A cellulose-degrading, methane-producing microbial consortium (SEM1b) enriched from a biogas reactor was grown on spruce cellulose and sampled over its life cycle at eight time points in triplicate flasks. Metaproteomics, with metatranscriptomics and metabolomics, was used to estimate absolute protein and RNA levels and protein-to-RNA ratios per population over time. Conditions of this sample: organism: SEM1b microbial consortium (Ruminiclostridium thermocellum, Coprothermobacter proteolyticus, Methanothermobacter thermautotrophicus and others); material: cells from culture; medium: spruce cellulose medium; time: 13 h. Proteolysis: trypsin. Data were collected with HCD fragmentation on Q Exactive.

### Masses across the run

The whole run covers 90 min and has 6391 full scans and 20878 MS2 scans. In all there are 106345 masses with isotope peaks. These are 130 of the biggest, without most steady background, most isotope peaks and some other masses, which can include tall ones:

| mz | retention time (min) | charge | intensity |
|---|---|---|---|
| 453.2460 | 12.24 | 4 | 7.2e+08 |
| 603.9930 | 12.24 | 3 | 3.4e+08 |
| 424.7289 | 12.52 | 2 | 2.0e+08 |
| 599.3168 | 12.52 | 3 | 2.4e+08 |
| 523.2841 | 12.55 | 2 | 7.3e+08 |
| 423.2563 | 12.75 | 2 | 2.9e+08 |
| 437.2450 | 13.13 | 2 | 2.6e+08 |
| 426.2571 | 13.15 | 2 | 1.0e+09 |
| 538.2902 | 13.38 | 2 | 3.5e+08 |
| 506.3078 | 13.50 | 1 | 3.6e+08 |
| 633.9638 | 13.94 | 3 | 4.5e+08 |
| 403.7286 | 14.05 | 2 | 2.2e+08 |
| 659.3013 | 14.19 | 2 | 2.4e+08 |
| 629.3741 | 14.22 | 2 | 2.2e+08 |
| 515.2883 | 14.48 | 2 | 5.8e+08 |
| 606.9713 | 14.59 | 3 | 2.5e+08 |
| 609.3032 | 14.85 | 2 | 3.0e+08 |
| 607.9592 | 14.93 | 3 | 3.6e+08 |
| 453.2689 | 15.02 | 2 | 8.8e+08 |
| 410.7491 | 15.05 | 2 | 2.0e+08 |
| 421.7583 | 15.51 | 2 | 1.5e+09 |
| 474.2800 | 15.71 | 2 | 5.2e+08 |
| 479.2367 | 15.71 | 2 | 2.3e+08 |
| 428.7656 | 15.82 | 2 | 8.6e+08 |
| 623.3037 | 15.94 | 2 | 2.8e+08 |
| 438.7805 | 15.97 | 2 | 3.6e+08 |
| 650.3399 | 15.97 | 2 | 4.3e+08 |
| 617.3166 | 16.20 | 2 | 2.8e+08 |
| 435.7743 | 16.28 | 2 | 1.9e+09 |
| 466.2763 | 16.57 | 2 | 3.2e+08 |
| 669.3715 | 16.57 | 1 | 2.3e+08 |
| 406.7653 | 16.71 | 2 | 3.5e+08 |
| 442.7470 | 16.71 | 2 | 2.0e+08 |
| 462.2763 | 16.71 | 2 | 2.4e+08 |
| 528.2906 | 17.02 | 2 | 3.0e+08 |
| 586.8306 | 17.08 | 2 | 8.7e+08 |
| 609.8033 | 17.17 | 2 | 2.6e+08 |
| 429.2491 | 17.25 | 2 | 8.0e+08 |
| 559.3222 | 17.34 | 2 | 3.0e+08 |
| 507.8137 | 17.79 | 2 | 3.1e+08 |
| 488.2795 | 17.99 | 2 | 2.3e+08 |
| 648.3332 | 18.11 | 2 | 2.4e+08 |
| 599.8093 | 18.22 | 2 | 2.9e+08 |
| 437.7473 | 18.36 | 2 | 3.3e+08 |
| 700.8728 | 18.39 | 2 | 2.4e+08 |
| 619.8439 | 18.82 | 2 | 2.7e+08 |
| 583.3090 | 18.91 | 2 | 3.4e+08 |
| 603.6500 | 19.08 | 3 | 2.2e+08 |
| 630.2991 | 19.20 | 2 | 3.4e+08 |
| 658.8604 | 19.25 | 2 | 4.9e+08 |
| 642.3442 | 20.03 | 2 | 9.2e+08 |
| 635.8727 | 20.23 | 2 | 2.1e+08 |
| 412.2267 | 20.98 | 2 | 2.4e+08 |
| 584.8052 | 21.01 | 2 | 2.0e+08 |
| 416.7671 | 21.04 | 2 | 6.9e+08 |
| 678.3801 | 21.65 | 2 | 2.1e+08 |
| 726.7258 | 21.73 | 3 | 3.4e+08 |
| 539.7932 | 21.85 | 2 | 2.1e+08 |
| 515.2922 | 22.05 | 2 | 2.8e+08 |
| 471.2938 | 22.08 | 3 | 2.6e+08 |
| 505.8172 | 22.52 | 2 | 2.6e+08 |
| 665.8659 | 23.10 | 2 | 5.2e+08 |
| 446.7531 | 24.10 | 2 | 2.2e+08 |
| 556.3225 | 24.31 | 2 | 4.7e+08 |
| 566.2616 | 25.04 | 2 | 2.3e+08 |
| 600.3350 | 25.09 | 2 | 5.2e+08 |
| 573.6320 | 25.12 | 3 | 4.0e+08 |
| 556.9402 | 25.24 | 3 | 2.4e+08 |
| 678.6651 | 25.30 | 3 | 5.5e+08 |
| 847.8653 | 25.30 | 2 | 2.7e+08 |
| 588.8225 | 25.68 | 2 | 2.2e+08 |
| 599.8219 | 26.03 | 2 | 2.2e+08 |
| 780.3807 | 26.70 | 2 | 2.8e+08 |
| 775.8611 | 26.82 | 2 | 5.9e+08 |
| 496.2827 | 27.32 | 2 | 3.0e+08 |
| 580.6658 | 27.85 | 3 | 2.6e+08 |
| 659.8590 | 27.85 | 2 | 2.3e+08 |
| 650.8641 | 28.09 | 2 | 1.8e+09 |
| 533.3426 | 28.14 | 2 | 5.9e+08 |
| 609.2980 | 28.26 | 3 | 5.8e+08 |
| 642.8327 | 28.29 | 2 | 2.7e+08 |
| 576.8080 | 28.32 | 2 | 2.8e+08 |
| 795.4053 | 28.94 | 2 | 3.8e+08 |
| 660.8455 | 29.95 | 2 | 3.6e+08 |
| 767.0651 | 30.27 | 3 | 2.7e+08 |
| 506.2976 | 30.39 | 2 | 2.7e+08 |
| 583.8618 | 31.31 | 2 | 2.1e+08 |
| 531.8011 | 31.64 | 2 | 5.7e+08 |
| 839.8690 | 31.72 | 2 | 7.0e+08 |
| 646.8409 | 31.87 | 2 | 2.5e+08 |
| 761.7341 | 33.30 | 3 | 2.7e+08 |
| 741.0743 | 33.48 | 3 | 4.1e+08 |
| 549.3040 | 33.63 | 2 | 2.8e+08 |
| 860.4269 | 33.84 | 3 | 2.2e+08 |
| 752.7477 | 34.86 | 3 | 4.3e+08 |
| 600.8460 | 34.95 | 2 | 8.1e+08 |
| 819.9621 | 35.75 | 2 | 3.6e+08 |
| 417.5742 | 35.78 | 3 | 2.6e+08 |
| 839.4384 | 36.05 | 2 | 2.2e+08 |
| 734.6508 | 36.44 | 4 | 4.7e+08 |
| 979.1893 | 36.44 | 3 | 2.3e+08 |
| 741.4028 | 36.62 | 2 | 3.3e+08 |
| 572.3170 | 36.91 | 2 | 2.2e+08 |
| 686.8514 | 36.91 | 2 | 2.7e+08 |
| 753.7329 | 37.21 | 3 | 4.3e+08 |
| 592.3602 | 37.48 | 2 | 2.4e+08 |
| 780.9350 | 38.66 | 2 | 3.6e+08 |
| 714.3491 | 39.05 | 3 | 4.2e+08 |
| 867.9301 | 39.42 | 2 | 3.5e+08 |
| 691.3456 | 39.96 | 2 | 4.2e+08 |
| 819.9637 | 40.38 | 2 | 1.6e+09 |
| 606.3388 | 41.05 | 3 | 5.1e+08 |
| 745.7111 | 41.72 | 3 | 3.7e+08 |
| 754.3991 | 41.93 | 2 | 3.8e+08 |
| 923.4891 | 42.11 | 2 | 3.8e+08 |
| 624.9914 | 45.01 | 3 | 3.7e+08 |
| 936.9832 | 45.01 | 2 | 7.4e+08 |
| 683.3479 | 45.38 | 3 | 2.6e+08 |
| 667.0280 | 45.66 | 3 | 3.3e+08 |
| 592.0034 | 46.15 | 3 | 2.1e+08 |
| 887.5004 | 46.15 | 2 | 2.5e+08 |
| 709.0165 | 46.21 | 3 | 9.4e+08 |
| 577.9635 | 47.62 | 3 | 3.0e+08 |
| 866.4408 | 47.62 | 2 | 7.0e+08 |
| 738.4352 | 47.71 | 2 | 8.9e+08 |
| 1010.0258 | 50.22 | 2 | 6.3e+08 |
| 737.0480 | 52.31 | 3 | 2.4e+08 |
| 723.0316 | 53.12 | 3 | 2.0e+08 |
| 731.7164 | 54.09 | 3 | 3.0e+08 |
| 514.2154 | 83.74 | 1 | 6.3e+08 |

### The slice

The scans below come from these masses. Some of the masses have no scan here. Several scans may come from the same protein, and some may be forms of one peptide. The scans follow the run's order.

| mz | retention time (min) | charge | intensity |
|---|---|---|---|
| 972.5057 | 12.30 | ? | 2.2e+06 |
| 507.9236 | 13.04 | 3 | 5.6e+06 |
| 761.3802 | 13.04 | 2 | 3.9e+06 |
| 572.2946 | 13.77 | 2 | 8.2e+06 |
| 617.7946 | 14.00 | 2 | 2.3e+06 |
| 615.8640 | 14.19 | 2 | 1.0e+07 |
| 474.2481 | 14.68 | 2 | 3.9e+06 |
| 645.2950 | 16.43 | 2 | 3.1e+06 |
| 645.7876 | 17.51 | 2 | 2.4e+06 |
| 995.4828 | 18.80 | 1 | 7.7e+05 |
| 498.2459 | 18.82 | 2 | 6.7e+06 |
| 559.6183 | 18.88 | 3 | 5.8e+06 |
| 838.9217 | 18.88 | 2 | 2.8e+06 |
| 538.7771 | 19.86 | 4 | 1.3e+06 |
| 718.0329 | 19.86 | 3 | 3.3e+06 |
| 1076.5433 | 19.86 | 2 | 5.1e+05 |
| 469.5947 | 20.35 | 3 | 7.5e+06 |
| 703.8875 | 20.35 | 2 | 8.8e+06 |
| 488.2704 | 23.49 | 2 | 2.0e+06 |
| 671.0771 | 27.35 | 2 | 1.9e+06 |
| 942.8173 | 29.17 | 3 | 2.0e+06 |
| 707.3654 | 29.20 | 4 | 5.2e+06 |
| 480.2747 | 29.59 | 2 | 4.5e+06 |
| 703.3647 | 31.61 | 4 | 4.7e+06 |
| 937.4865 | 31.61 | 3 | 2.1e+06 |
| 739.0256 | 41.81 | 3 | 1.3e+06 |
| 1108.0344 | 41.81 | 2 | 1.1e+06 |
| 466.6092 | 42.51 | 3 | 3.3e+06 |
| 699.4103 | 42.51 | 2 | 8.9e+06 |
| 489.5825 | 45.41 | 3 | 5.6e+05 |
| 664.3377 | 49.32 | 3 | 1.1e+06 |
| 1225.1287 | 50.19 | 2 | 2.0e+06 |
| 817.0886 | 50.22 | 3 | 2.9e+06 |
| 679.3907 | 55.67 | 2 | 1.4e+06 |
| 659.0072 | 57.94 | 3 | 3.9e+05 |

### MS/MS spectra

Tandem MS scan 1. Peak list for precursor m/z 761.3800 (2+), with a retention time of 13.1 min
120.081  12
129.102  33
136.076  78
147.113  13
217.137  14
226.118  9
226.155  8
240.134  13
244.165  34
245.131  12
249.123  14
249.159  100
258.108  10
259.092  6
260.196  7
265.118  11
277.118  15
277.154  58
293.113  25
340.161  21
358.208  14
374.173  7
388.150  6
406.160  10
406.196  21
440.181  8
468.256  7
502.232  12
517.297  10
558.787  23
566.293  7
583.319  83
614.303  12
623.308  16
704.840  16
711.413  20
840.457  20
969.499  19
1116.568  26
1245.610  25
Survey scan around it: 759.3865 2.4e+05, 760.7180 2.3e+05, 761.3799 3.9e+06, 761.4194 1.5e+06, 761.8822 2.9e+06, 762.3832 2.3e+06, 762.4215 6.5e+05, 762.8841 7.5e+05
Ranking:
1. IYEFEEKPQNPK	high
Protein: Glucose-1-phosphate adenylyltransferase (glgC, A3DK82, Acetivibrio thermocellus)
Assigned peaks: 120.081 (F immonium) | 129.102 (y(1)-18) | 136.076 (Y immonium) | 147.113 (y(1)) | 226.118 (PQ internal) | 226.155 (y(2)-18) | 244.165 (y(2)) | 249.123 (EF-28 internal) | 249.159 (a(2)) | 259.092 (EE internal) | 265.118 (YE-28 internal) | 277.118 (EF internal) | 277.154 (b(2)) | 293.113 (YE internal) | 340.161 (PQN internal) | 358.208 (y(3)) | 388.150 (EFE-18 internal) | 406.160 (EFE internal) | 406.196 (b(3)) | 440.181 (YEF internal) | 468.256 (y(4)-18) | 558.787 (y(9)^2+) | 566.293 (y(5)-17) | 583.319 (y(5)) | 614.303 (y(10)-18^2+) | 623.308 (y(10)^2+) | 704.840 (y(11)^2+) | 711.413 (y(6)) | 840.457 (y(7)) | 969.499 (y(8)) | 1116.568 (y(9)) | 1245.610 (y(10))

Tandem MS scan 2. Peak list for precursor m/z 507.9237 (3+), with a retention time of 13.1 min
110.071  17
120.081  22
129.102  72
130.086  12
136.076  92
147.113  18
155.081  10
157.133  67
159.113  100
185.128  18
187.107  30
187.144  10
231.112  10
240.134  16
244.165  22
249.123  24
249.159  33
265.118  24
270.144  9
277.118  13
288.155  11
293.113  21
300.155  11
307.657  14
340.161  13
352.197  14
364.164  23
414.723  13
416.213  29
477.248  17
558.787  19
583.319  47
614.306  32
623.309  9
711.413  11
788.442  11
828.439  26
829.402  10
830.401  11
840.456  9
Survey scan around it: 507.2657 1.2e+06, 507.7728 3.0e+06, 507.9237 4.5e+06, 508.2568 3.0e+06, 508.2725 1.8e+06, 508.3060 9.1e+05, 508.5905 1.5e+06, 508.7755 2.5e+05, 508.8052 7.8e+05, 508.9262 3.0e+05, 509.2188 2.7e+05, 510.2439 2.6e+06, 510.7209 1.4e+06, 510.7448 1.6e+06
The same neutral mass as scan 1, at another charge and at about the same time. Recurring here: scan 1's y(1), y(2), y(5), y(6), y(7), y(9)^2+ and y(10)^2+.
Ranking:
1. IYEFEEKPQNPK	high
Protein: Glucose-1-phosphate adenylyltransferase (glgC, A3DK82, Acetivibrio thermocellus)
Assigned peaks: 120.081 (F immonium) | 129.102 (y(1)-18) | 130.086 (y(1)-17) | 136.076 (Y immonium) | 147.113 (y(1)) | 244.165 (y(2)) | 249.159 (a(2)) | 340.161 (PQN internal) | 558.787 (y(9)^2+) | 583.319 (y(5)) | 614.306 (y(10)-18^2+) | 623.309 (y(10)^2+) | 711.413 (y(6)) | 840.456 (y(7))
Probable second peptide in the scan: SVTLHIC(cam)GK, 2+, precursor 507.77. Ions: 187.107 (b(2)) | 288.155 (b(3)) | 364.164 (y(3)) | 477.248 (y(4)) | 828.439 (y(7))

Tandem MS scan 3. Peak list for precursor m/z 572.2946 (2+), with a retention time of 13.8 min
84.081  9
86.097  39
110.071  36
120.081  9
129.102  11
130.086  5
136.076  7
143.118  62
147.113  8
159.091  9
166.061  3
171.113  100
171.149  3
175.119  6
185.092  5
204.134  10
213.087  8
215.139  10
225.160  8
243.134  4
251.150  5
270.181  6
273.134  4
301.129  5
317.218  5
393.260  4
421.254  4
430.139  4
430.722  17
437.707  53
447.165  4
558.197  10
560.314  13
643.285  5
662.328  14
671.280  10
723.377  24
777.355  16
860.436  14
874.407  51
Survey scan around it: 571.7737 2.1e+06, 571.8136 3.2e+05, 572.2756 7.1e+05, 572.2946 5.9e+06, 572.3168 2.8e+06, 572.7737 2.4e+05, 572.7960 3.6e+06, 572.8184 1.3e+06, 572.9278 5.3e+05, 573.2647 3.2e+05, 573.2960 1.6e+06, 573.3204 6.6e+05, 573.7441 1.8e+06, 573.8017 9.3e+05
Ranking:
1. AVVPDGC(cam)QIGK	high
Protein: Glucose-1-phosphate adenylyltransferase (glgC, A3DK82, Acetivibrio thermocellus)
Assigned peaks: 84.081 (K-17 immonium) | 86.097 (L/I immonium) | 129.102 (y(1)-18) | 130.086 (y(1)-17) | 143.118 (a(2)) | 147.113 (y(1)) | 171.113 (b(2)) | 185.092 (PD-28 internal) | 204.134 (y(2)) | 213.087 (PD internal) | 270.181 (b(3)) | 317.218 (y(3)) | 430.139 (PDGC(cam) internal) | 437.707 (y(8)^2+) | 558.197 (PDGC(cam)Q internal) | 662.328 (y(6)) | 671.280 (PDGC(cam)QI internal) | 777.355 (y(7)) | 874.407 (y(8))

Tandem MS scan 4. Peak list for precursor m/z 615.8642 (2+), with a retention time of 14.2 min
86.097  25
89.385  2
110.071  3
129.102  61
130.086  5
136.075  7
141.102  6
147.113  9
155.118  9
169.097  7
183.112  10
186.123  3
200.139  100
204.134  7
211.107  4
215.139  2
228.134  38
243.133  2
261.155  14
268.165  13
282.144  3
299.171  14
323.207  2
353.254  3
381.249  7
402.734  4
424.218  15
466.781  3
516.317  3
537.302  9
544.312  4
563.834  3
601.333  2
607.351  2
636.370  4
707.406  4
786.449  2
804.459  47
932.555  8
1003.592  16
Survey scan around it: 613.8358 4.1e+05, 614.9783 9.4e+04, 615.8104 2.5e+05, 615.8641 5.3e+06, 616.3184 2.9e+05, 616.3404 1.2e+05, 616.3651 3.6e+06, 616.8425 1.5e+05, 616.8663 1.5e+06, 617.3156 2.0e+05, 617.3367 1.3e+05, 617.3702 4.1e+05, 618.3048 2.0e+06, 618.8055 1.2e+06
Ranking:
1. NIAKPAVLYGGK	high
Protein: Glucose-1-phosphate adenylyltransferase (glgC, A3DK82, Acetivibrio thermocellus)
Assigned peaks: 86.097 (L/I immonium) | 129.102 (y(1)-18) | 130.086 (y(1)-17) | 136.075 (Y immonium) | 141.102 (PA-28 internal) | 147.113 (y(1)) | 169.097 (PA internal) | 186.123 (y(2)-18) | 200.139 (a(2)) | 204.134 (y(2)) | 211.107 (b(2)-17) | 228.134 (b(2)) | 261.155 (y(3)) | 268.165 (PAV internal) | 282.144 (b(3)-17) | 299.171 (b(3)) | 381.249 (PAVL internal) | 402.734 (y(8)^2+) | 424.218 (y(4)) | 466.781 (y(9)^2+) | 537.302 (y(5)) | 544.312 (PAVLY internal) | 601.333 (PAVLYG internal) | 607.351 (precursor-17^2+) | 636.370 (y(6)) | 707.406 (y(7)) | 804.459 (y(8)) | 932.555 (y(9)) | 1003.592 (y(10))

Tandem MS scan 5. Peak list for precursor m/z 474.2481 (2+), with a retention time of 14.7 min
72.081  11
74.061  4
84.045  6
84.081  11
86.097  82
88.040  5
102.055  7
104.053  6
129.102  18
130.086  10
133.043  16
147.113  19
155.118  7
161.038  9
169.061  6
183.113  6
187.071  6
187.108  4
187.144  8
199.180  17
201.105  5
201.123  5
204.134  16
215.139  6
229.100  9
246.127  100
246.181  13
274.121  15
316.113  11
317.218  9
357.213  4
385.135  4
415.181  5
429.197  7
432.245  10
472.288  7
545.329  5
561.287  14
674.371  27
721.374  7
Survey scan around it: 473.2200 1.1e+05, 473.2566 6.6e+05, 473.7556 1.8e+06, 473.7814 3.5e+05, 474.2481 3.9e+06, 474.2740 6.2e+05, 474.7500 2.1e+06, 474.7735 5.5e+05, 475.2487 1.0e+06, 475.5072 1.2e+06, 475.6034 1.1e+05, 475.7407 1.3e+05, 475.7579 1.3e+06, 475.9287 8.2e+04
Ranking:
1. C(cam)IIGEEVK	high
Protein: Glucose-1-phosphate adenylyltransferase (glgC, A3DK82, Acetivibrio thermocellus)
Assigned peaks: 72.081 (V immonium) | 84.045 (E-18 immonium) | 84.081 (K-17 immonium) | 86.097 (L/I immonium) | 102.055 (E immonium) | 129.102 (y(1)-18) | 130.086 (y(1)-17) | 133.043 (a(1)) | 147.113 (y(1)) | 169.061 (GE-18 internal) | 187.071 (GE internal) | 246.127 (a(2)) | 246.181 (y(2)) | 274.121 (b(2)) | 316.113 (GEE internal) | 357.213 (y(3)-18) | 415.181 (GEEV internal) | 429.197 (IGEE internal) | 561.287 (y(5)) | 674.371 (y(6))

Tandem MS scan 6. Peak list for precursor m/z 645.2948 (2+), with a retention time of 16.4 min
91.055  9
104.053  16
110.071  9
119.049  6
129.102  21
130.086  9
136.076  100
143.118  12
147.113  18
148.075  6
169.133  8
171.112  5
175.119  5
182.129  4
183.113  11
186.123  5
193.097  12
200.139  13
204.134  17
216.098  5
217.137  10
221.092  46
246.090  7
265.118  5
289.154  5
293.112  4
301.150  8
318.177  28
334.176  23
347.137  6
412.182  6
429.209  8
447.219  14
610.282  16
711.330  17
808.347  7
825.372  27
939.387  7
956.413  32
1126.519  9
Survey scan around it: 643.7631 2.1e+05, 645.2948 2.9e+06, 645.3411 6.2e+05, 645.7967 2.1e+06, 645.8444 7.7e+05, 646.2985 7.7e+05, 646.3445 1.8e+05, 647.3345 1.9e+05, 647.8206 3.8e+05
Ranking:
1. YGIMNTYENGK	high
Protein: Glucose-1-phosphate adenylyltransferase (glgC, A3DK82, Acetivibrio thermocellus)
Assigned peaks: 104.053 (M immonium) | 129.102 (y(1)-18) | 130.086 (y(1)-17) | 136.076 (Y immonium) | 143.118 (GI-28 internal) | 147.113 (y(1)) | 171.112 (GI internal) | 186.123 (y(2)-18) | 193.097 (a(2)) | 204.134 (y(2)) | 216.098 (NT internal) | 221.092 (b(2)) | 246.090 (MN internal) | 265.118 (TY internal) | 293.112 (YE internal) | 301.150 (y(3)-17) | 318.177 (y(3)) | 334.176 (b(3)) | 347.137 (MNT internal) | 429.209 (y(4)-18) | 447.219 (y(4)) | 610.282 (y(5)) | 711.330 (y(6)) | 808.347 (y(7)-17) | 825.372 (y(7)) | 939.387 (y(8)-17) | 956.413 (y(8)) | 1126.519 (y(10))

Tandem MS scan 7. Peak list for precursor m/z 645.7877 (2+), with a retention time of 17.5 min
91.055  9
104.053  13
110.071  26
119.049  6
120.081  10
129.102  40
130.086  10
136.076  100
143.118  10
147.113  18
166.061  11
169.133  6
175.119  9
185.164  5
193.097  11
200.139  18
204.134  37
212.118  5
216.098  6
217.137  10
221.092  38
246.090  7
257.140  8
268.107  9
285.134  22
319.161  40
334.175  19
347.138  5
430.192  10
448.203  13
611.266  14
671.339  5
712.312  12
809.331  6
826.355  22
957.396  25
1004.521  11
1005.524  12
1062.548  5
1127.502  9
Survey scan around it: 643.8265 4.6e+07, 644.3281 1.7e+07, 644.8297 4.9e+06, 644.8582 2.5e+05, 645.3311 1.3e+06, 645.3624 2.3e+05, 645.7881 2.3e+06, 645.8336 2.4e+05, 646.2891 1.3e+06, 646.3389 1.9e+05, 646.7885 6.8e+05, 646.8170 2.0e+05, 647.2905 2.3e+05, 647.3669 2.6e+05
Against scan 6, this peptide measures about 0.99 Da heavier. The peaks in common include that scan's b(2), b(3), y(1) and y(2). Shifted by that mass: that scan's y(3) to 319.161, y(4) to 448.203, y(5) to 611.266, y(6) to 712.312, y(7) to 826.355.
Ranking:
1. YGIMNTYEN(deam)GK	high
Protein: Glucose-1-phosphate adenylyltransferase (glgC, A3DK82, Acetivibrio thermocellus)
Assigned peaks: 104.053 (M immonium) | 129.102 (y(1)-18) | 130.086 (y(1)-17) | 136.076 (Y immonium) | 147.113 (y(1)) | 193.097 (a(2)) | 204.134 (y(2)) | 216.098 (NT internal) | 221.092 (b(2)) | 246.090 (MN internal) | 319.161 (y(3)) | 334.175 (b(3)) | 347.138 (MNT internal) | 430.192 (y(4)-18) | 448.203 (y(4)) | 611.266 (y(5)) | 712.312 (y(6)) | 809.331 (y(7)-17) | 826.355 (y(7)) | 957.396 (y(8)) | 1127.502 (y(10))

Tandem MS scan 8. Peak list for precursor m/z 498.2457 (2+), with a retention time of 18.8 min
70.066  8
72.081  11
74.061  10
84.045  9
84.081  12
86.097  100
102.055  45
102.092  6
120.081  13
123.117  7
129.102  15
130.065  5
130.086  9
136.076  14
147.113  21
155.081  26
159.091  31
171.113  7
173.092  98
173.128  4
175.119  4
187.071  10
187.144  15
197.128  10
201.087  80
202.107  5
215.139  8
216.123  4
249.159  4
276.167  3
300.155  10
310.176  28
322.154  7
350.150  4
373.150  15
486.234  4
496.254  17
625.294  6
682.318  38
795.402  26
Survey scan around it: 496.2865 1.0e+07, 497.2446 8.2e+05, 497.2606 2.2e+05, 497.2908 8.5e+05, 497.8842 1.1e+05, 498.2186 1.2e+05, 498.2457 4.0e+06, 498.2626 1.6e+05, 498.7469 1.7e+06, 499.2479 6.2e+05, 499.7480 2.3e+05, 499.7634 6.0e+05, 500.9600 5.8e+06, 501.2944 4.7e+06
Ranking:
1. AEIGEWYK	high
Protein: Glucose-1-phosphate adenylyltransferase (glgC, A3DK82, Acetivibrio thermocellus)
Assigned peaks: 84.045 (E-18 immonium) | 84.081 (K-17 immonium) | 86.097 (L/I immonium) | 102.055 (E immonium) | 129.102 (y(1)-18) | 130.086 (y(1)-17) | 136.076 (Y immonium) | 147.113 (y(1)) | 159.091 (W immonium) | 171.113 (IG internal) | 173.092 (a(2)) | 187.071 (GE internal) | 201.087 (b(2)) | 300.155 (EIG internal) | 310.176 (y(2)) | 322.154 (WY-28 internal) | 350.150 (WY internal) | 373.150 (GEW internal) | 486.234 (IGEW internal) | 496.254 (y(3)) | 625.294 (y(4)) | 682.318 (y(5)) | 795.402 (y(6))

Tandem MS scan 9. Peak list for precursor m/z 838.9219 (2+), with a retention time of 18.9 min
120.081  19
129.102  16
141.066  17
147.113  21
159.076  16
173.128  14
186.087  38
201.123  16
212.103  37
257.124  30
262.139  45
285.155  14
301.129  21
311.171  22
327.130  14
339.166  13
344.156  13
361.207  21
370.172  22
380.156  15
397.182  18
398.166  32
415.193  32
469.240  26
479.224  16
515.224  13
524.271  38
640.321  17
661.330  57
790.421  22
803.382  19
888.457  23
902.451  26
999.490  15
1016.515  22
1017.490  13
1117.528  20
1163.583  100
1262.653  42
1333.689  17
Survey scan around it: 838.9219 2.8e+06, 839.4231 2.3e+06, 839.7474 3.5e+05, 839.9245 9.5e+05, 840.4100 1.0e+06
Ranking:
1. GTANAVFQNIHYVDK	high
Protein: Glucose-1-phosphate adenylyltransferase (glgC, A3DK82, Acetivibrio thermocellus)
Assigned peaks: 120.081 (F immonium) | 129.102 (y(1)-18) | 141.066 (b(2)-18) | 147.113 (y(1)) | 159.076 (b(2)) | 186.087 (AN internal) | 212.103 (b(3)-18) | 257.124 (ANA internal) | 262.139 (y(2)) | 285.155 (NAV internal) | 301.129 (HY internal) | 327.130 (b(4)-17) | 344.156 (b(4)) | 361.207 (y(3)) | 397.182 (b(5)-18) | 398.166 (b(5)-17) | 415.193 (b(5)) | 515.224 (HYVD internal) | 524.271 (y(4)) | 661.330 (b(7)) | 888.457 (y(7)) | 999.490 (b(10)-17) | 1016.515 (b(10)) | 1163.583 (y(9)) | 1262.653 (y(10)) | 1333.689 (y(11))

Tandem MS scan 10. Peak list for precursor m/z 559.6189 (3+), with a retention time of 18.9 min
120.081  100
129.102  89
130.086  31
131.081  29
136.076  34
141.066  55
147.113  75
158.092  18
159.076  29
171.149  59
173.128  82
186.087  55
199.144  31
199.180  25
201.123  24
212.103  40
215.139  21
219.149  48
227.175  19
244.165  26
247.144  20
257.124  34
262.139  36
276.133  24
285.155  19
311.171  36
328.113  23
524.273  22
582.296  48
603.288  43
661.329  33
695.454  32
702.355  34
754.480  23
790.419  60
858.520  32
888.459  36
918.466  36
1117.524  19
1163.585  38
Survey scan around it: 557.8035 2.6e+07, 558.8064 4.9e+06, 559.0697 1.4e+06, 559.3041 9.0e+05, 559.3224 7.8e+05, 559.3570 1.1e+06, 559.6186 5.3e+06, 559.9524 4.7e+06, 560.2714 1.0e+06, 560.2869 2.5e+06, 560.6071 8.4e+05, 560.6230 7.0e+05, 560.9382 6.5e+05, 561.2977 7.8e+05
Same neutral mass as scan 9, in a different charge state and at about the same time. The peaks in common include that scan's b(2), b(7), y(1), y(2), y(4), y(7) and y(9).
Ranking:
1. GTANAVFQNIHYVDK	high
Protein: Glucose-1-phosphate adenylyltransferase (glgC, A3DK82, Acetivibrio thermocellus)
Assigned peaks: 120.081 (F immonium) | 129.102 (y(1)-18) | 130.086 (y(1)-17) | 131.081 (a(2)) | 136.076 (Y immonium) | 141.066 (b(2)-18) | 147.113 (y(1)) | 159.076 (b(2)) | 212.103 (b(3)-18) | 257.124 (ANA internal) | 262.139 (y(2)) | 285.155 (NAV internal) | 524.273 (y(4)) | 582.296 (y(9)^2+) | 661.329 (b(7)) | 888.459 (y(7)) | 1163.585 (y(9))

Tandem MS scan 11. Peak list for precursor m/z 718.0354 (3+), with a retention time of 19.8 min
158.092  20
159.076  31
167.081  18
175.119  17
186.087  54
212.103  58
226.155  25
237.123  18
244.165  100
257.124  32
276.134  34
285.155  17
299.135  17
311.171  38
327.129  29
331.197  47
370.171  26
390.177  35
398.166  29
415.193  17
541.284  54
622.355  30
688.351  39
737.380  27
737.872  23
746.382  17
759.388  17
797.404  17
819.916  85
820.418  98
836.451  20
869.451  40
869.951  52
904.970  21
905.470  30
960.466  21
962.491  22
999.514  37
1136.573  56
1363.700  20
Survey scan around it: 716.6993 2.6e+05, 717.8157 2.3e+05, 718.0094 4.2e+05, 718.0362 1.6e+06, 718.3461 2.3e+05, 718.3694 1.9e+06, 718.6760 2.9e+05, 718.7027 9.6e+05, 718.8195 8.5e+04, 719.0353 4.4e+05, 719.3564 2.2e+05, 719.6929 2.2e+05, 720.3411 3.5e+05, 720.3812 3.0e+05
Against scan 10, this peptide measures about 475.25 Da heavier. Shared peaks include that scan's b(2). Moved by the same mass, divided by the ion's charge: scan 10's y(1) to 622.355 (y(5) here), y(2) to 737.380 (y(6) here), y(4) to 999.514 (y(8) here), y(7) to 1363.700 (y(11) here), y(9)^2+ to 819.916 (y(13)^2+ here).
Ranking:
1. GTANAVFQNIHYVDKYSPK	high
Protein: Glucose-1-phosphate adenylyltransferase (glgC, A3DK82, Acetivibrio thermocellus)
Assigned peaks: 158.092 (AN-28 internal) | 159.076 (b(2)) | 186.087 (AN internal) | 212.103 (b(3)-18) | 226.155 (y(2)-18) | 244.165 (y(2)) | 257.124 (ANA internal) | 276.134 (FQ internal) | 285.155 (NAV internal) | 327.129 (b(4)-17) | 331.197 (y(3)) | 390.177 (FQN internal) | 398.166 (b(5)-17) | 415.193 (b(5)) | 622.355 (y(5)) | 737.380 (y(6)) | 737.872 (y(12)-17^2+) | 746.382 (y(12)^2+) | 819.916 (y(13)^2+) | 820.418 (y(13)^2+ isotope) | 836.451 (y(7)) | 869.451 (y(14)^2+) | 869.951 (y(14)^2+ isotope) | 904.970 (y(15)^2+) | 905.470 (y(15)^2+ isotope) | 999.514 (y(8)) | 1136.573 (y(9)) | 1363.700 (y(11))

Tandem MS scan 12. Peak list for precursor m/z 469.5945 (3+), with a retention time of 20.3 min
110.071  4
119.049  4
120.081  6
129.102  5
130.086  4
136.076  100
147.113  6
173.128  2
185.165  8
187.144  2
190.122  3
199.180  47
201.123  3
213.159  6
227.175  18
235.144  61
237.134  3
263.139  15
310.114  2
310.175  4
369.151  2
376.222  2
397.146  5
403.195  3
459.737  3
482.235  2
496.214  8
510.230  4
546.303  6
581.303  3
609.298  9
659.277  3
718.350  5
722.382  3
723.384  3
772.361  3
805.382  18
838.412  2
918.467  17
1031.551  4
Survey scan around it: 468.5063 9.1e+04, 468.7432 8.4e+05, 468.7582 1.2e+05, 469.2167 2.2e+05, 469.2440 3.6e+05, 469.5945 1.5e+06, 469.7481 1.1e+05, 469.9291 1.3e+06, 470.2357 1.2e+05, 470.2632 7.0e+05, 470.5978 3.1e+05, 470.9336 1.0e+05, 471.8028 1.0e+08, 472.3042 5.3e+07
Ranking:
1. YVIILSGDHVYK	high
Protein: Glucose-1-phosphate adenylyltransferase (glgC, A3DK82, Acetivibrio thermocellus)
Assigned peaks: 110.071 (H immonium) | 129.102 (y(1)-18) | 130.086 (y(1)-17) | 136.076 (Y immonium) | 147.113 (y(1)) | 173.128 (LS-28 internal) | 185.165 (VI-28 internal) | 199.180 (II-28 internal) | 201.123 (LS internal) | 213.159 (VI internal) | 227.175 (II internal) | 235.144 (a(2)) | 237.134 (HV internal) | 263.139 (b(2)) | 310.114 (GDH internal) | 310.175 (y(2)) | 376.222 (b(3)) | 397.146 (SGDH internal) | 403.195 (y(7)^2+) | 459.737 (y(8)^2+) | 546.303 (y(4)) | 718.350 (y(6)) | 805.382 (y(7)) | 918.467 (y(8)) | 1031.551 (y(9))

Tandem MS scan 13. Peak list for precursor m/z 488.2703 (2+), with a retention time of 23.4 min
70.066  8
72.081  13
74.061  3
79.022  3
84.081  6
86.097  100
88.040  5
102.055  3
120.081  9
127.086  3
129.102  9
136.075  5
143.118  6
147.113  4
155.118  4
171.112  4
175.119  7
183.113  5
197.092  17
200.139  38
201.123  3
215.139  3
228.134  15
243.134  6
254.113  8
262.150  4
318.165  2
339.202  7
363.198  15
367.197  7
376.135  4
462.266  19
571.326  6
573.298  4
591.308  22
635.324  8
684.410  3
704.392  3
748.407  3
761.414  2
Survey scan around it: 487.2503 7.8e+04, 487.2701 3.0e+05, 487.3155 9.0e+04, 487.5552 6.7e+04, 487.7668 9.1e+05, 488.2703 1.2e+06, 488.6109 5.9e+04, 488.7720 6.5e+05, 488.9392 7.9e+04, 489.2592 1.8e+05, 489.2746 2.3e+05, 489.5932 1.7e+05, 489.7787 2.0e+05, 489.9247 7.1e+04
Ranking:
1. VNGLEVTSR via the M+1 peak	fairly high
Protein: 3-phosphoshikimate 1-carboxyvinyltransferase (aroA, A3DGD9, Acetivibrio thermocellus)
Assigned peaks: 72.081 (V immonium) | 74.061 (T immonium) | 86.097 (L/I immonium) | 102.055 (E immonium) | 143.118 (GL-28 internal) | 171.112 (GL internal) | 175.119 (y(1)) | 183.113 (VT-18 internal) | 197.092 (b(2)-17) | 201.123 (VT internal) | 215.139 (LE-28 internal) | 243.134 (LE internal) | 254.113 (b(3)-17) | 262.150 (y(2)) | 363.198 (y(3)) | 367.197 (b(4)-17) | 462.266 (y(4)) | 573.298 (y(5)-18) | 591.308 (y(5)) | 704.392 (y(6)) | 761.414 (y(7))

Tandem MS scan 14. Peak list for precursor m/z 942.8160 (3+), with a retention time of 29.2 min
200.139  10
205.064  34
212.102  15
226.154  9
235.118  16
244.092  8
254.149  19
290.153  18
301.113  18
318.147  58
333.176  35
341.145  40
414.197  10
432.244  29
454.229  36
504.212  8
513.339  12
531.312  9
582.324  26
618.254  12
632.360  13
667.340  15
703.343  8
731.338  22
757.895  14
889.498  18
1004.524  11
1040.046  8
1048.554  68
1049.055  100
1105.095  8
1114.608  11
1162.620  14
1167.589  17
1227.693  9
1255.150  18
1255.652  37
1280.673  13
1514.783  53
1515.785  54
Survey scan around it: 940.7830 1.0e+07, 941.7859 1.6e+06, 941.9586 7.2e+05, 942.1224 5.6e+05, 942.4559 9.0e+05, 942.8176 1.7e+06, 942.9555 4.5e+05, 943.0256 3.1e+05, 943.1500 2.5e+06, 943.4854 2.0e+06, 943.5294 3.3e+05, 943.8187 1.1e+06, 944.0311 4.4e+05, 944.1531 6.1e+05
Ranking:
1. M(ox)GIGENIPNELKPHLYDSGITVVGEK	high
Protein: Glucose-1-phosphate adenylyltransferase (glgC, A3DK82, Acetivibrio thermocellus)
Assigned peaks: 205.064 (b(2)) | 212.102 (PN internal) | 226.154 (KP internal) | 235.118 (PH internal) | 244.092 (EN internal) | 254.149 (b(3)-64) | 290.153 (a(3)) | 301.113 (GEN internal) | 318.147 (b(3)) | 333.176 (y(3)) | 341.145 (PNE internal) | 414.197 (IGEN internal) | 432.244 (y(4)) | 454.229 (ENIP internal) | 504.212 (b(5)) | 531.312 (y(5)) | 582.324 (PNELK internal) | 618.254 (b(6)) | 632.360 (y(6)) | 667.340 (b(7)-64) | 703.343 (a(7)) | 731.338 (b(7)) | 757.895 (y(14)^2+) | 889.498 (y(9)) | 1004.524 (y(10)) | 1040.046 (y(19)-17^2+) | 1048.554 (y(19)^2+) | 1049.055 (y(19)^2+ isotope) | 1105.095 (y(20)^2+) | 1167.589 (y(11)) | 1255.150 (y(23)^2+) | 1255.652 (y(23)^2+ isotope) | 1280.673 (y(12)) | 1514.783 (y(14)) | 1515.785 (y(14) isotope)

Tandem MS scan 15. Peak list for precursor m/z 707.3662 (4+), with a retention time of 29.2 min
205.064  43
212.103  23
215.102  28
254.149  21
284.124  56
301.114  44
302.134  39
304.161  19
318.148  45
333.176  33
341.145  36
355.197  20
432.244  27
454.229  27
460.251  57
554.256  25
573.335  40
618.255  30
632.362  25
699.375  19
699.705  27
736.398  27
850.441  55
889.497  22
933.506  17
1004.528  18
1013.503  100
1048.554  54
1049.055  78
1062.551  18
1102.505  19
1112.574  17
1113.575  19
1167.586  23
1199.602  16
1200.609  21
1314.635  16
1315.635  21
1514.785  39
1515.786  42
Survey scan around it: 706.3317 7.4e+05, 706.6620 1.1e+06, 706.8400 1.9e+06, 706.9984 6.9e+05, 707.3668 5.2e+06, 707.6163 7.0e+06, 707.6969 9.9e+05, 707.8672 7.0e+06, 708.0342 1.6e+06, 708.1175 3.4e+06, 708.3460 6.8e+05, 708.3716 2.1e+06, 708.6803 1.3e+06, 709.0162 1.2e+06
Same neutral mass as scan 14, in a different charge state and at about the same time. The peaks in common include scan 14's y(3), y(4), y(6), y(9), y(10), y(11), y(14) and y(19)^2+.
Ranking:
1. M(ox)GIGENIPNELKPHLYDSGITVVGEK	fairly high
Protein: Glucose-1-phosphate adenylyltransferase (glgC, A3DK82, Acetivibrio thermocellus)
Assigned peaks: 205.064 (b(2)) | 254.149 (b(3)-64) | 301.114 (GEN internal) | 318.148 (b(3)) | 333.176 (y(3)) | 341.145 (PNE internal) | 432.244 (y(4)) | 454.229 (ENIP internal) | 554.256 (b(6)-64) | 618.255 (b(6)) | 632.362 (y(6)) | 699.375 (y(19)^3+) | 699.705 (y(19)^3+ isotope) | 889.497 (y(9)) | 1004.528 (y(10)) | 1048.554 (y(19)^2+) | 1049.055 (y(19)^2+ isotope) | 1167.586 (y(11)) | 1514.785 (y(14)) | 1515.786 (y(14) isotope)
Probable second peptide in the scan: VDSVYNYLGVRE, 2+, precursor 707.35. Ions: 215.102 (b(2)) | 302.134 (b(3)) | 304.161 (y(2)) | 460.251 (y(4)) | 573.335 (y(5)) | 736.398 (y(6)) | 850.441 (y(7)) | 1013.503 (y(8)) | 1112.574 (y(9)) | 1199.602 (y(10)) | 1314.635 (y(11))

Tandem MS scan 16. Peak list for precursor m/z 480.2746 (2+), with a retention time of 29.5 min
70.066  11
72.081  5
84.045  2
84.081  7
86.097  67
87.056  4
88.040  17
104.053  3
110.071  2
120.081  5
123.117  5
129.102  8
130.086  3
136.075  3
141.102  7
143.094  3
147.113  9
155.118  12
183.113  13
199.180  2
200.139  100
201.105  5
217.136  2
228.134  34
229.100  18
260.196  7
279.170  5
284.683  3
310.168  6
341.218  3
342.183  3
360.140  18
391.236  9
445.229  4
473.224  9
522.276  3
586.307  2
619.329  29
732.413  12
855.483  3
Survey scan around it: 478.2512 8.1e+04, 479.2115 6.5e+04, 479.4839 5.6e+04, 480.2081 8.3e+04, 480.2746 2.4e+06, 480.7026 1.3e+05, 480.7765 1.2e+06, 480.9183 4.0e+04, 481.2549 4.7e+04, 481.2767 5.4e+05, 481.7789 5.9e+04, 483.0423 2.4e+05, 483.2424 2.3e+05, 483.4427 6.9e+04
Ranking:
1. NIIPMMLK	high
Protein: Glucose-1-phosphate adenylyltransferase (glgC, A3DK82, Acetivibrio thermocellus)
Assigned peaks: 70.066 (P immonium) | 84.081 (K-17 immonium) | 86.097 (L/I immonium) | 87.056 (a(1)) | 104.053 (M immonium) | 129.102 (y(1)-18) | 130.086 (y(1)-17) | 147.113 (y(1)) | 200.139 (a(2)) | 201.105 (PM-28 internal) | 228.134 (b(2)) | 229.100 (PM internal) | 260.196 (y(2)) | 310.168 (y(5)^2+) | 341.218 (b(3)) | 342.183 (IPM internal) | 360.140 (PMM internal) | 391.236 (y(3)) | 473.224 (IPMM internal) | 522.276 (y(4)) | 619.329 (y(5)) | 732.413 (y(6))

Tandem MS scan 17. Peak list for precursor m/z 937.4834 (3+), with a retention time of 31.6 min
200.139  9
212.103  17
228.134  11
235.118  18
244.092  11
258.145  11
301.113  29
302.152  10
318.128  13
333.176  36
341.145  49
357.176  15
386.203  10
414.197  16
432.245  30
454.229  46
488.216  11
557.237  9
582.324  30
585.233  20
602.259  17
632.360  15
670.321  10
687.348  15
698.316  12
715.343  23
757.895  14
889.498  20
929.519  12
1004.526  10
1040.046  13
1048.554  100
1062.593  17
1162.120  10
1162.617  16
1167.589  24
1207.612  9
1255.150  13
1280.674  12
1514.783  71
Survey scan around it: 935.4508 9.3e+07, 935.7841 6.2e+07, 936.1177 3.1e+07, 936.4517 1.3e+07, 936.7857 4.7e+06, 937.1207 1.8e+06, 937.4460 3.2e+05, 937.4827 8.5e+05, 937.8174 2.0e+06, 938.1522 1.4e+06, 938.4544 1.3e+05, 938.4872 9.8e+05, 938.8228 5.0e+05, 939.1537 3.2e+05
Relative to scan 14, this peptide measures about 16.00 Da lighter. Recurring here: scan 14's y(9), y(10), y(11), y(12), y(14), y(14)^2+, y(19)^2+ and y(23)^2+. Shifted by that mass: that scan's b(3) to 302.152, b(5) to 488.216, b(6) to 602.259, b(7) to 715.343.
Ranking:
1. MGIGENIPNELKPHLYDSGITVVGEK	fairly high
Protein: Glucose-1-phosphate adenylyltransferase (glgC, A3DK82, Acetivibrio thermocellus)
Assigned peaks: 200.139 (NI-28 internal) | 212.103 (PN internal) | 228.134 (NI internal) | 235.118 (PH internal) | 244.092 (EN internal) | 258.145 (y(2)-18) | 301.113 (GEN internal) | 302.152 (b(3)) | 333.176 (y(3)) | 341.145 (PNE internal) | 357.176 (ENI internal) | 414.197 (IGEN internal) | 432.245 (y(4)) | 454.229 (ENIP internal) | 488.216 (b(5)) | 582.324 (PNELK internal) | 585.233 (b(6)-17) | 602.259 (b(6)) | 632.360 (y(6)) | 687.348 (a(7)) | 698.316 (b(7)-17) | 715.343 (b(7)) | 757.895 (y(14)^2+) | 889.498 (y(9)) | 1004.526 (y(10)) | 1040.046 (y(19)-17^2+) | 1048.554 (y(19)^2+) | 1162.120 (y(21)^2+) | 1162.617 (y(21)^2+ isotope) | 1167.589 (y(11)) | 1255.150 (y(23)^2+) | 1280.674 (y(12)) | 1514.783 (y(14))

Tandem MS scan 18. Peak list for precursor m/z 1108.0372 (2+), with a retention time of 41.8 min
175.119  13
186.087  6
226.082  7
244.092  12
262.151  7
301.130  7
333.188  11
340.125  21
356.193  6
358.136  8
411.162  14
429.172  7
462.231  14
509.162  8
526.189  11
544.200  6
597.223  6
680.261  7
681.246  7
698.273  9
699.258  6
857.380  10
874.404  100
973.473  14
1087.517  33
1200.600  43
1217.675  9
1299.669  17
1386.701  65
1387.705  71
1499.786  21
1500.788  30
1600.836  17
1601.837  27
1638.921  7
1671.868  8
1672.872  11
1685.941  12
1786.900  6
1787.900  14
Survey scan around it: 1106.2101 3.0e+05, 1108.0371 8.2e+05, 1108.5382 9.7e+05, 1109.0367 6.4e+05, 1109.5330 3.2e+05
Ranking:
1. ENNADATISVINVPWEEASR	high
Protein: Glucose-1-phosphate adenylyltransferase (glgC, A3DK82, Acetivibrio thermocellus)
Assigned peaks: 175.119 (y(1)) | 186.087 (NA internal) | 226.082 (b(2)-18) | 244.092 (b(2)) | 262.151 (y(2)) | 333.188 (y(3)) | 340.125 (b(3)-18) | 358.136 (b(3)) | 411.162 (b(4)-18) | 429.172 (b(4)) | 462.231 (y(4)) | 526.189 (b(5)-18) | 544.200 (b(5)) | 597.223 (b(6)-18) | 698.273 (b(7)-18) | 699.258 (b(7)-17) | 857.380 (y(7)-17) | 874.404 (y(7)) | 973.473 (y(8)) | 1087.517 (y(9)) | 1200.600 (y(10)) | 1299.669 (y(11)) | 1386.701 (y(12)) | 1387.705 (y(12) isotope) | 1499.786 (y(13)) | 1500.788 (y(13) isotope) | 1600.836 (y(14)) | 1601.837 (y(14) isotope) | 1671.868 (y(15)) | 1672.872 (y(15) isotope) | 1786.900 (y(16))

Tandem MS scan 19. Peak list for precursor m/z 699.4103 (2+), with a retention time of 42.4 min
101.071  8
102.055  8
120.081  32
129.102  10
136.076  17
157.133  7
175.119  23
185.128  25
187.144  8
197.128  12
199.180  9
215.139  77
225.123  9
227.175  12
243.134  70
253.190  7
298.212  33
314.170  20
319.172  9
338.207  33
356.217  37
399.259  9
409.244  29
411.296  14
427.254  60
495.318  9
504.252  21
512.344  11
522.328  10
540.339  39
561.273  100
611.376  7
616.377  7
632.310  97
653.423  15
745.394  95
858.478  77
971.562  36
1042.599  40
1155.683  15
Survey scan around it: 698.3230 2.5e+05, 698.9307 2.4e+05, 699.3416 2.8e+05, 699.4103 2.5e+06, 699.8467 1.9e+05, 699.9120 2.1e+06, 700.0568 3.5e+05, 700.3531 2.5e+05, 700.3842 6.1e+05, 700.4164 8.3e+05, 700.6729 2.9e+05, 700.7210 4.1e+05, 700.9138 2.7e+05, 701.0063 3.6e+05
Ranking:
1. EIIALLLAGGQGSR	fairly high
2. EIIALILAGGQGSR	very low
I/L variants: identical fragment masses.
Protein: Glucose-1-phosphate adenylyltransferase (glgC, A3DK82, Acetivibrio thermocellus)
Assigned peaks (top candidate): 101.071 (Q immonium) | 102.055 (a(1)) | 157.133 (IA-28 internal) | 175.119 (y(1)) | 185.128 (IA internal) | 199.180 (II-28 internal) | 215.139 (a(2)) | 225.123 (b(2)-18) | 227.175 (II internal) | 243.134 (b(2)) | 298.212 (IIA internal) | 319.172 (y(3)) | 338.207 (b(3)-18) | 356.217 (b(3)) | 399.259 (a(4)) | 409.244 (b(4)-18) | 411.296 (IIAL internal) | 427.254 (b(4)) | 504.252 (y(5)) | 512.344 (a(5)) | 522.328 (b(5)-18) | 540.339 (b(5)) | 561.273 (y(6)) | 632.310 (y(7)) | 653.423 (b(6)) | 745.394 (y(8)) | 858.478 (y(9)) | 971.562 (y(10)) | 1042.599 (y(11)) | 1155.683 (y(12))

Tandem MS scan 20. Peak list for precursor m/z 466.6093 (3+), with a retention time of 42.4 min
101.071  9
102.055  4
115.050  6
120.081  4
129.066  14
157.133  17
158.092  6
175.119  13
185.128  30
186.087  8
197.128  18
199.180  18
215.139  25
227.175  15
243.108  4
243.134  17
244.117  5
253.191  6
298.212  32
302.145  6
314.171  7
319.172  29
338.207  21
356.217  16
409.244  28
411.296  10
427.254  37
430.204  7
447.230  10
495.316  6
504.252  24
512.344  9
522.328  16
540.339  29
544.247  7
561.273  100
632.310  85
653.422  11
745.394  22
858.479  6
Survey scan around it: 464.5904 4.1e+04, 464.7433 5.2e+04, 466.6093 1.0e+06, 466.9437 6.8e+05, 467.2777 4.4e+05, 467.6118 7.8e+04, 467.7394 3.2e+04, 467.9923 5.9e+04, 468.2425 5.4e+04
Same neutral mass as scan 19, at another charge and at about the same time. Shared peaks include scan 19's b(6), y(1), y(3), y(5), y(6), y(7), y(8) and y(9).
Ranking:
1. EIIALLLAGGQGSR	fairly high
2. EIIALILAGGQGSR	very low
I/L variants: identical fragment masses.
Protein: Glucose-1-phosphate adenylyltransferase (glgC, A3DK82, Acetivibrio thermocellus)
Assigned peaks (top candidate): 101.071 (Q immonium) | 102.055 (a(1)) | 115.050 (GG internal) | 129.066 (AG internal) | 157.133 (IA-28 internal) | 158.092 (y(1)-17) | 175.119 (y(1)) | 185.128 (IA internal) | 186.087 (GQ internal) | 199.180 (II-28 internal) | 215.139 (a(2)) | 227.175 (II internal) | 243.108 (GGQ internal) | 243.134 (b(2)) | 244.117 (y(5)-17^2+) | 298.212 (IIA internal) | 302.145 (y(3)-17) | 319.172 (y(3)) | 338.207 (b(3)-18) | 356.217 (b(3)) | 409.244 (b(4)-18) | 411.296 (IIAL internal) | 427.254 (b(4)) | 430.204 (y(4)-17) | 447.230 (y(4)) | 504.252 (y(5)) | 512.344 (a(5)) | 522.328 (b(5)-18) | 540.339 (b(5)) | 544.247 (y(6)-17) | 561.273 (y(6)) | 632.310 (y(7)) | 653.422 (b(6)) | 745.394 (y(8)) | 858.479 (y(9))

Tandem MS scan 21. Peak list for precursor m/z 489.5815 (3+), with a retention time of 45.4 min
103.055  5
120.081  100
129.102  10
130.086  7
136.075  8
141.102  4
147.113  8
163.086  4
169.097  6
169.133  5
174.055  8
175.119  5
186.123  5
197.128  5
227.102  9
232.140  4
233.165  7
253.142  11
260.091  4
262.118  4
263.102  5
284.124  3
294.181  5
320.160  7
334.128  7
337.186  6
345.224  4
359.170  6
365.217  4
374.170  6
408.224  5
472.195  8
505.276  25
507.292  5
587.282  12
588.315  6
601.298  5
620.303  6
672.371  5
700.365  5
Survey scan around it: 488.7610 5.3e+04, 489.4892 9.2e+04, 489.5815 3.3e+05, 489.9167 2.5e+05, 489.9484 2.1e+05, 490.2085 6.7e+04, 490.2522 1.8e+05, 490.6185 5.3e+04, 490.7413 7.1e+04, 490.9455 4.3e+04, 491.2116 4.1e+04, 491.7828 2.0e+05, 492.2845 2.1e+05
Ranking:
1. VPEFNLFDPAW(kyn)K	fairly high
Protein: Glucose-1-phosphate adenylyltransferase (glgC, A3DK82, Acetivibrio thermocellus)
Assigned peaks: 120.081 (F immonium) | 129.102 (y(1)-18) | 130.086 (y(1)-17) | 147.113 (y(1)) | 169.097 (y(2)^2+) | 169.133 (a(2)) | 197.128 (b(2)) | 227.102 (PE internal) | 253.142 (y(4)^2+) | 262.118 (FN internal) | 263.102 (FD internal) | 284.124 (DPA internal) | 320.160 (y(2)-17) | 337.186 (y(2)) | 359.170 (PAW(kyn) internal) | 374.170 (PEF internal) | 408.224 (y(3)) | 505.276 (y(4)) | 587.282 (b(5)) | 601.298 (PEFNL internal) | 620.303 (y(5)) | 672.371 (a(6)) | 700.365 (b(6))

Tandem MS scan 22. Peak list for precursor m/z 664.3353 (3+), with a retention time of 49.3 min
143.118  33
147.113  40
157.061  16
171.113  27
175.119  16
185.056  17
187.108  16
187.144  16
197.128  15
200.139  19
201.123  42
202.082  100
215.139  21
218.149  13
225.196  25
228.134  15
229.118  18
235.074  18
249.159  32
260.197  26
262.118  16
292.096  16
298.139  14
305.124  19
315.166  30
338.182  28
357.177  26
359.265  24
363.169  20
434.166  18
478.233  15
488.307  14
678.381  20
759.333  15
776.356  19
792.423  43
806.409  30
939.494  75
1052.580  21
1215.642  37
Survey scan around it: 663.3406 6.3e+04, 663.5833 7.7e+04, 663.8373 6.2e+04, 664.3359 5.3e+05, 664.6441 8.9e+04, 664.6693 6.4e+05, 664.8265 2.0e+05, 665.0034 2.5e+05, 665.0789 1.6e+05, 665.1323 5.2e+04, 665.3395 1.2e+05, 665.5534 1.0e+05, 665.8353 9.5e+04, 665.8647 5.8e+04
Ranking:
1. SNLASM(ox)GVYIFNW(kyn)EVLK	fairly high
Protein: Glucose-1-phosphate adenylyltransferase (glgC, A3DK82, Acetivibrio thermocellus)
Assigned peaks: 147.113 (y(1)) | 185.056 (b(2)-17) | 200.139 (NL-28 internal) | 201.123 (EV-28 internal) | 202.082 (b(2)) | 228.134 (NL internal) | 229.118 (EV internal) | 235.074 (SM(ox) internal) | 260.197 (y(2)) | 262.118 (FN internal) | 292.096 (SM(ox)G internal) | 298.139 (b(3)-17) | 305.124 (NW(kyn) internal) | 315.166 (b(3)) | 359.265 (y(3)) | 434.166 (NW(kyn)E internal) | 488.307 (y(4)) | 678.381 (y(5)) | 759.333 (b(8)-17) | 776.356 (b(8)) | 792.423 (y(6)) | 939.494 (y(7)) | 1052.580 (y(8)) | 1215.642 (y(9))

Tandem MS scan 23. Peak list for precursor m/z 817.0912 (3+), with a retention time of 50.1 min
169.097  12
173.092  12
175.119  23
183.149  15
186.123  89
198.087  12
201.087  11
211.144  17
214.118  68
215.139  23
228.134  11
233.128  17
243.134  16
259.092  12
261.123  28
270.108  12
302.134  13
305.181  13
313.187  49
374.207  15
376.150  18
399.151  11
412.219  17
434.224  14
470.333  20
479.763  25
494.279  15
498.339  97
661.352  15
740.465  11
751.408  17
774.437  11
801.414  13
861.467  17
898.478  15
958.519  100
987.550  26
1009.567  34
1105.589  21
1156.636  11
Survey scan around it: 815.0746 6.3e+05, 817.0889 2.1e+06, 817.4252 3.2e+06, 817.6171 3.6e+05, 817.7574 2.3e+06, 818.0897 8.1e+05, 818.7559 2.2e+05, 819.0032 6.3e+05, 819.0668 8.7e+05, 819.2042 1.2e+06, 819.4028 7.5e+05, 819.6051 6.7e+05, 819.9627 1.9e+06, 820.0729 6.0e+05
Ranking:
1. NVVIDPYITAEEFPSLNIESAK	fairly high
Protein: Glucose-1-phosphate adenylyltransferase (glgC, A3DK82, Acetivibrio thermocellus)
Assigned peaks: 173.092 (TA internal) | 186.123 (a(2)) | 201.087 (AE internal) | 214.118 (b(2)) | 215.139 (IT internal) | 228.134 (LN internal) | 233.128 (PY-28 internal) | 243.134 (IE internal) | 259.092 (EE internal) | 261.123 (PY internal) | 302.134 (TAE internal) | 305.181 (y(3)) | 313.187 (b(3)) | 374.207 (PYI internal) | 376.150 (DPY internal) | 412.219 (PSLN internal) | 434.224 (y(4)) | 479.763 (y(9)^2+) | 661.352 (y(6)) | 774.437 (y(7)) | 801.414 (b(7)) | 861.467 (y(8)) | 958.519 (y(9)) | 1105.589 (y(10))

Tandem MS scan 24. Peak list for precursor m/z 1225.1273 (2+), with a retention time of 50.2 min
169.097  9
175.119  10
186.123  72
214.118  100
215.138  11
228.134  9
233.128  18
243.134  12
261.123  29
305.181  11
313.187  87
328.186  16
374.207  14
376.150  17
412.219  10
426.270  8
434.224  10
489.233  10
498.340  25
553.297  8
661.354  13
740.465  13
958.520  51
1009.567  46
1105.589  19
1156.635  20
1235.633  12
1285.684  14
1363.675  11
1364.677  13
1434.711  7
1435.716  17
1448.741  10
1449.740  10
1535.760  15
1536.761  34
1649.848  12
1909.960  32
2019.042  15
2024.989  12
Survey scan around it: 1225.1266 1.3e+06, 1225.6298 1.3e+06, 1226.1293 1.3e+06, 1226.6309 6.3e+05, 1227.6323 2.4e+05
The same neutral mass as scan 23, at another charge and at about the same time. Recurring here: that scan's b(2), b(3), y(3), y(4), y(6), y(9) and y(10).
Ranking:
1. NVVIDPYITAEEFPSLNIESAK	high
Protein: Glucose-1-phosphate adenylyltransferase (glgC, A3DK82, Acetivibrio thermocellus)
Assigned peaks: 186.123 (a(2)) | 214.118 (b(2)) | 215.138 (IT internal) | 228.134 (LN internal) | 233.128 (PY-28 internal) | 243.134 (IE internal) | 261.123 (PY internal) | 305.181 (y(3)) | 313.187 (b(3)) | 328.186 (VID internal) | 374.207 (PYI internal) | 376.150 (DPY internal) | 412.219 (PSLN internal) | 426.270 (b(4)) | 434.224 (y(4)) | 489.233 (IDPY internal) | 661.354 (y(6)) | 958.520 (y(9)) | 1105.589 (y(10)) | 1363.675 (y(12)) | 1364.677 (y(12) isotope) | 1434.711 (y(13)) | 1535.760 (y(14))

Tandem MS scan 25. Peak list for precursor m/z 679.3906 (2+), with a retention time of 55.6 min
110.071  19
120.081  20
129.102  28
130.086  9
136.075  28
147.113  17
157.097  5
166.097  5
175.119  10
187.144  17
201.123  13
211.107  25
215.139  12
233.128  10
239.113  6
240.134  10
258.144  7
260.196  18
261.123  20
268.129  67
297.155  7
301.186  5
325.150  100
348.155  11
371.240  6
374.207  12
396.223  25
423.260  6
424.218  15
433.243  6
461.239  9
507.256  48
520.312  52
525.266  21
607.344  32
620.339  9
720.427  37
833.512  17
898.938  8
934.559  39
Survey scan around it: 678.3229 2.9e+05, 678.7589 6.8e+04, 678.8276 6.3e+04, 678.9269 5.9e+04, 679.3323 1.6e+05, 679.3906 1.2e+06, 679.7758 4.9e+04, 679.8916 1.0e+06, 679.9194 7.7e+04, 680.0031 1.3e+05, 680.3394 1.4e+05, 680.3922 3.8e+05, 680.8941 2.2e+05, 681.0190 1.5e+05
Ranking:
1. IN(-nh3)GGVTILSPYLK	medium
Protein: Glucose-1-phosphate adenylyltransferase (glgC, A3DK82, Acetivibrio thermocellus), if the peptide is right
Assigned peaks: 129.102 (y(1)-18) | 130.086 (y(1)-17) | 136.075 (Y immonium) | 147.113 (y(1)) | 157.097 (GV internal) | 187.144 (TI-28 internal) | 201.123 (VT internal) | 211.107 (b(2)) | 215.139 (TI internal) | 233.128 (PY-28 internal) | 240.134 (a(3)) | 258.144 (GVT internal) | 260.196 (y(2)) | 261.123 (PY internal) | 268.129 (b(3)) | 297.155 (a(4)) | 325.150 (b(4)) | 348.155 (SPY internal) | 374.207 (PYL internal) | 396.223 (a(5)) | 423.260 (y(3)) | 424.218 (b(5)) | 461.239 (LSPY internal) | 507.256 (b(6)-18) | 520.312 (y(4)) | 525.266 (b(6)) | 607.344 (y(5)) | 620.339 (b(7)-18) | 720.427 (y(6)) | 833.512 (y(7)) | 934.559 (y(8))

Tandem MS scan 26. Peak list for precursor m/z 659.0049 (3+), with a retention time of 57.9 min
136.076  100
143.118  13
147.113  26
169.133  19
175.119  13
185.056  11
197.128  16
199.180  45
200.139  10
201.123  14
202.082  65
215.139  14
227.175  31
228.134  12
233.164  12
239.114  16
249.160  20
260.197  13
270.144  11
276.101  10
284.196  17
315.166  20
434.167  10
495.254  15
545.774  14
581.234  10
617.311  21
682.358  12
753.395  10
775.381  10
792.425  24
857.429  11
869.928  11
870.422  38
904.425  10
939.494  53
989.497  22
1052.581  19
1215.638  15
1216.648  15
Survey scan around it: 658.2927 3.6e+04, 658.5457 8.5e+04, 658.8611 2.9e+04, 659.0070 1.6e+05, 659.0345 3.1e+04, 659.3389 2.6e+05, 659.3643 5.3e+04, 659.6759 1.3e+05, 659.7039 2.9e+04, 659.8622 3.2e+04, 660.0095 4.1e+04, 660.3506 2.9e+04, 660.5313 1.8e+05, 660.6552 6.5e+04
Relative to scan 22, this peptide measures about 15.99 Da lighter. Recurring here: that scan's b(2), b(3), y(1), y(2), y(6), y(7), y(8) and y(9).
Ranking:
1. SNLASMGVYIFNW(kyn)EVLK	fairly high
Protein: Glucose-1-phosphate adenylyltransferase (glgC, A3DK82, Acetivibrio thermocellus)
Assigned peaks: 136.076 (Y immonium) | 147.113 (y(1)) | 185.056 (b(2)-17) | 200.139 (NL-28 internal) | 202.082 (b(2)) | 228.134 (NL internal) | 260.197 (y(2)) | 276.101 (SMG internal) | 315.166 (b(3)) | 434.167 (NW(kyn)E internal) | 581.234 (FNW(kyn)E internal) | 792.425 (y(6)) | 939.494 (y(7)) | 1052.581 (y(8)) | 1215.638 (y(9)) | 1216.648 (y(9) isotope)

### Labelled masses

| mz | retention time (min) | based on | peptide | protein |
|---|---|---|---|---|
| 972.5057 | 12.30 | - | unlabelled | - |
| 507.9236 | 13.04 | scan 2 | IYEFEEKPQNPK | glgC |
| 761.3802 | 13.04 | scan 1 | IYEFEEKPQNPK | glgC |
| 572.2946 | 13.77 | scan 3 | AVVPDGC(cam)QIGK | glgC |
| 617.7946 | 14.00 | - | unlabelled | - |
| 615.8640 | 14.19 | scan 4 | NIAKPAVLYGGK | glgC |
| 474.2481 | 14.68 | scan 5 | C(cam)IIGEEVK | glgC |
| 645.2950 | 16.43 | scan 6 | YGIMNTYENGK | glgC |
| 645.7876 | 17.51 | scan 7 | YGIMNTYEN(deam)GK | glgC |
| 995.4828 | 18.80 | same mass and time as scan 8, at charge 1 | AEIGEWYK | glgC |
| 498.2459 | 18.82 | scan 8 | AEIGEWYK | glgC |
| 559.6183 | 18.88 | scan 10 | GTANAVFQNIHYVDK | glgC |
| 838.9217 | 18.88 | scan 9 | GTANAVFQNIHYVDK | glgC |
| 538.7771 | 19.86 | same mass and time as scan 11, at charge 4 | GTANAVFQNIHYVDKYSPK | glgC |
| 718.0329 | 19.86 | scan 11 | GTANAVFQNIHYVDKYSPK | glgC |
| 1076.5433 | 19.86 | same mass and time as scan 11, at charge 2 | GTANAVFQNIHYVDKYSPK | glgC |
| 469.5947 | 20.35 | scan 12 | YVIILSGDHVYK | glgC |
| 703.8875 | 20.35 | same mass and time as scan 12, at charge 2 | YVIILSGDHVYK | glgC |
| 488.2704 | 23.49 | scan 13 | VNGLEVTSR via the M+1 peak | aroA |
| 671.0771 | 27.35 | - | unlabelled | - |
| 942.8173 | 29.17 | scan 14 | M(ox)GIGENIPNELKPHLYDSGITVVGEK | glgC |
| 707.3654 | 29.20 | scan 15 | M(ox)GIGENIPNELKPHLYDSGITVVGEK | glgC |
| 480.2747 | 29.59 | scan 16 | NIIPMMLK | glgC |
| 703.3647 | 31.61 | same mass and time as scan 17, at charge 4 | MGIGENIPNELKPHLYDSGITVVGEK | glgC |
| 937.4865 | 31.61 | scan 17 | MGIGENIPNELKPHLYDSGITVVGEK | glgC |
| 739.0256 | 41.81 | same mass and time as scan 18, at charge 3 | ENNADATISVINVPWEEASR | glgC |
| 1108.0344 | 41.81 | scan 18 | ENNADATISVINVPWEEASR | glgC |
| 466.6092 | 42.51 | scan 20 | EIIALLLAGGQGSR | glgC |
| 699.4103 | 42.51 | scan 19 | EIIALLLAGGQGSR | glgC |
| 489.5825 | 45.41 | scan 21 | VPEFNLFDPAW(kyn)K | glgC |
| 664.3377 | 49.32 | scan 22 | SNLASM(ox)GVYIFNW(kyn)EVLK | glgC |
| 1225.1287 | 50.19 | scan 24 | NVVIDPYITAEEFPSLNIESAK | glgC |
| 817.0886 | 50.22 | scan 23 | NVVIDPYITAEEFPSLNIESAK | glgC |
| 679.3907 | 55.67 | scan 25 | IN(-nh3)GGVTILSPYLK (uncertain) | glgC, if the peptide is right |
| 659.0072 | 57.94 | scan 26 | SNLASMGVYIFNW(kyn)EVLK | glgC |

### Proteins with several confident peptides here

- Scans 1, 2, 3, 4, 5, 6, 7, 8, 9, 10, 11, 12, 14, 15, 16, 17, 18, 19, 20, 21, 22, 23, 24 and 26: 16 peptides of Glucose-1-phosphate adenylyltransferase (glgC, A3DK82, Acetivibrio thermocellus). These scans cover residues 5-18, 25-36, 94-132, 144-203, 222-229, 263-274, 345-352 and 359-417 of its 426 residues. Scan 25 may belong here too.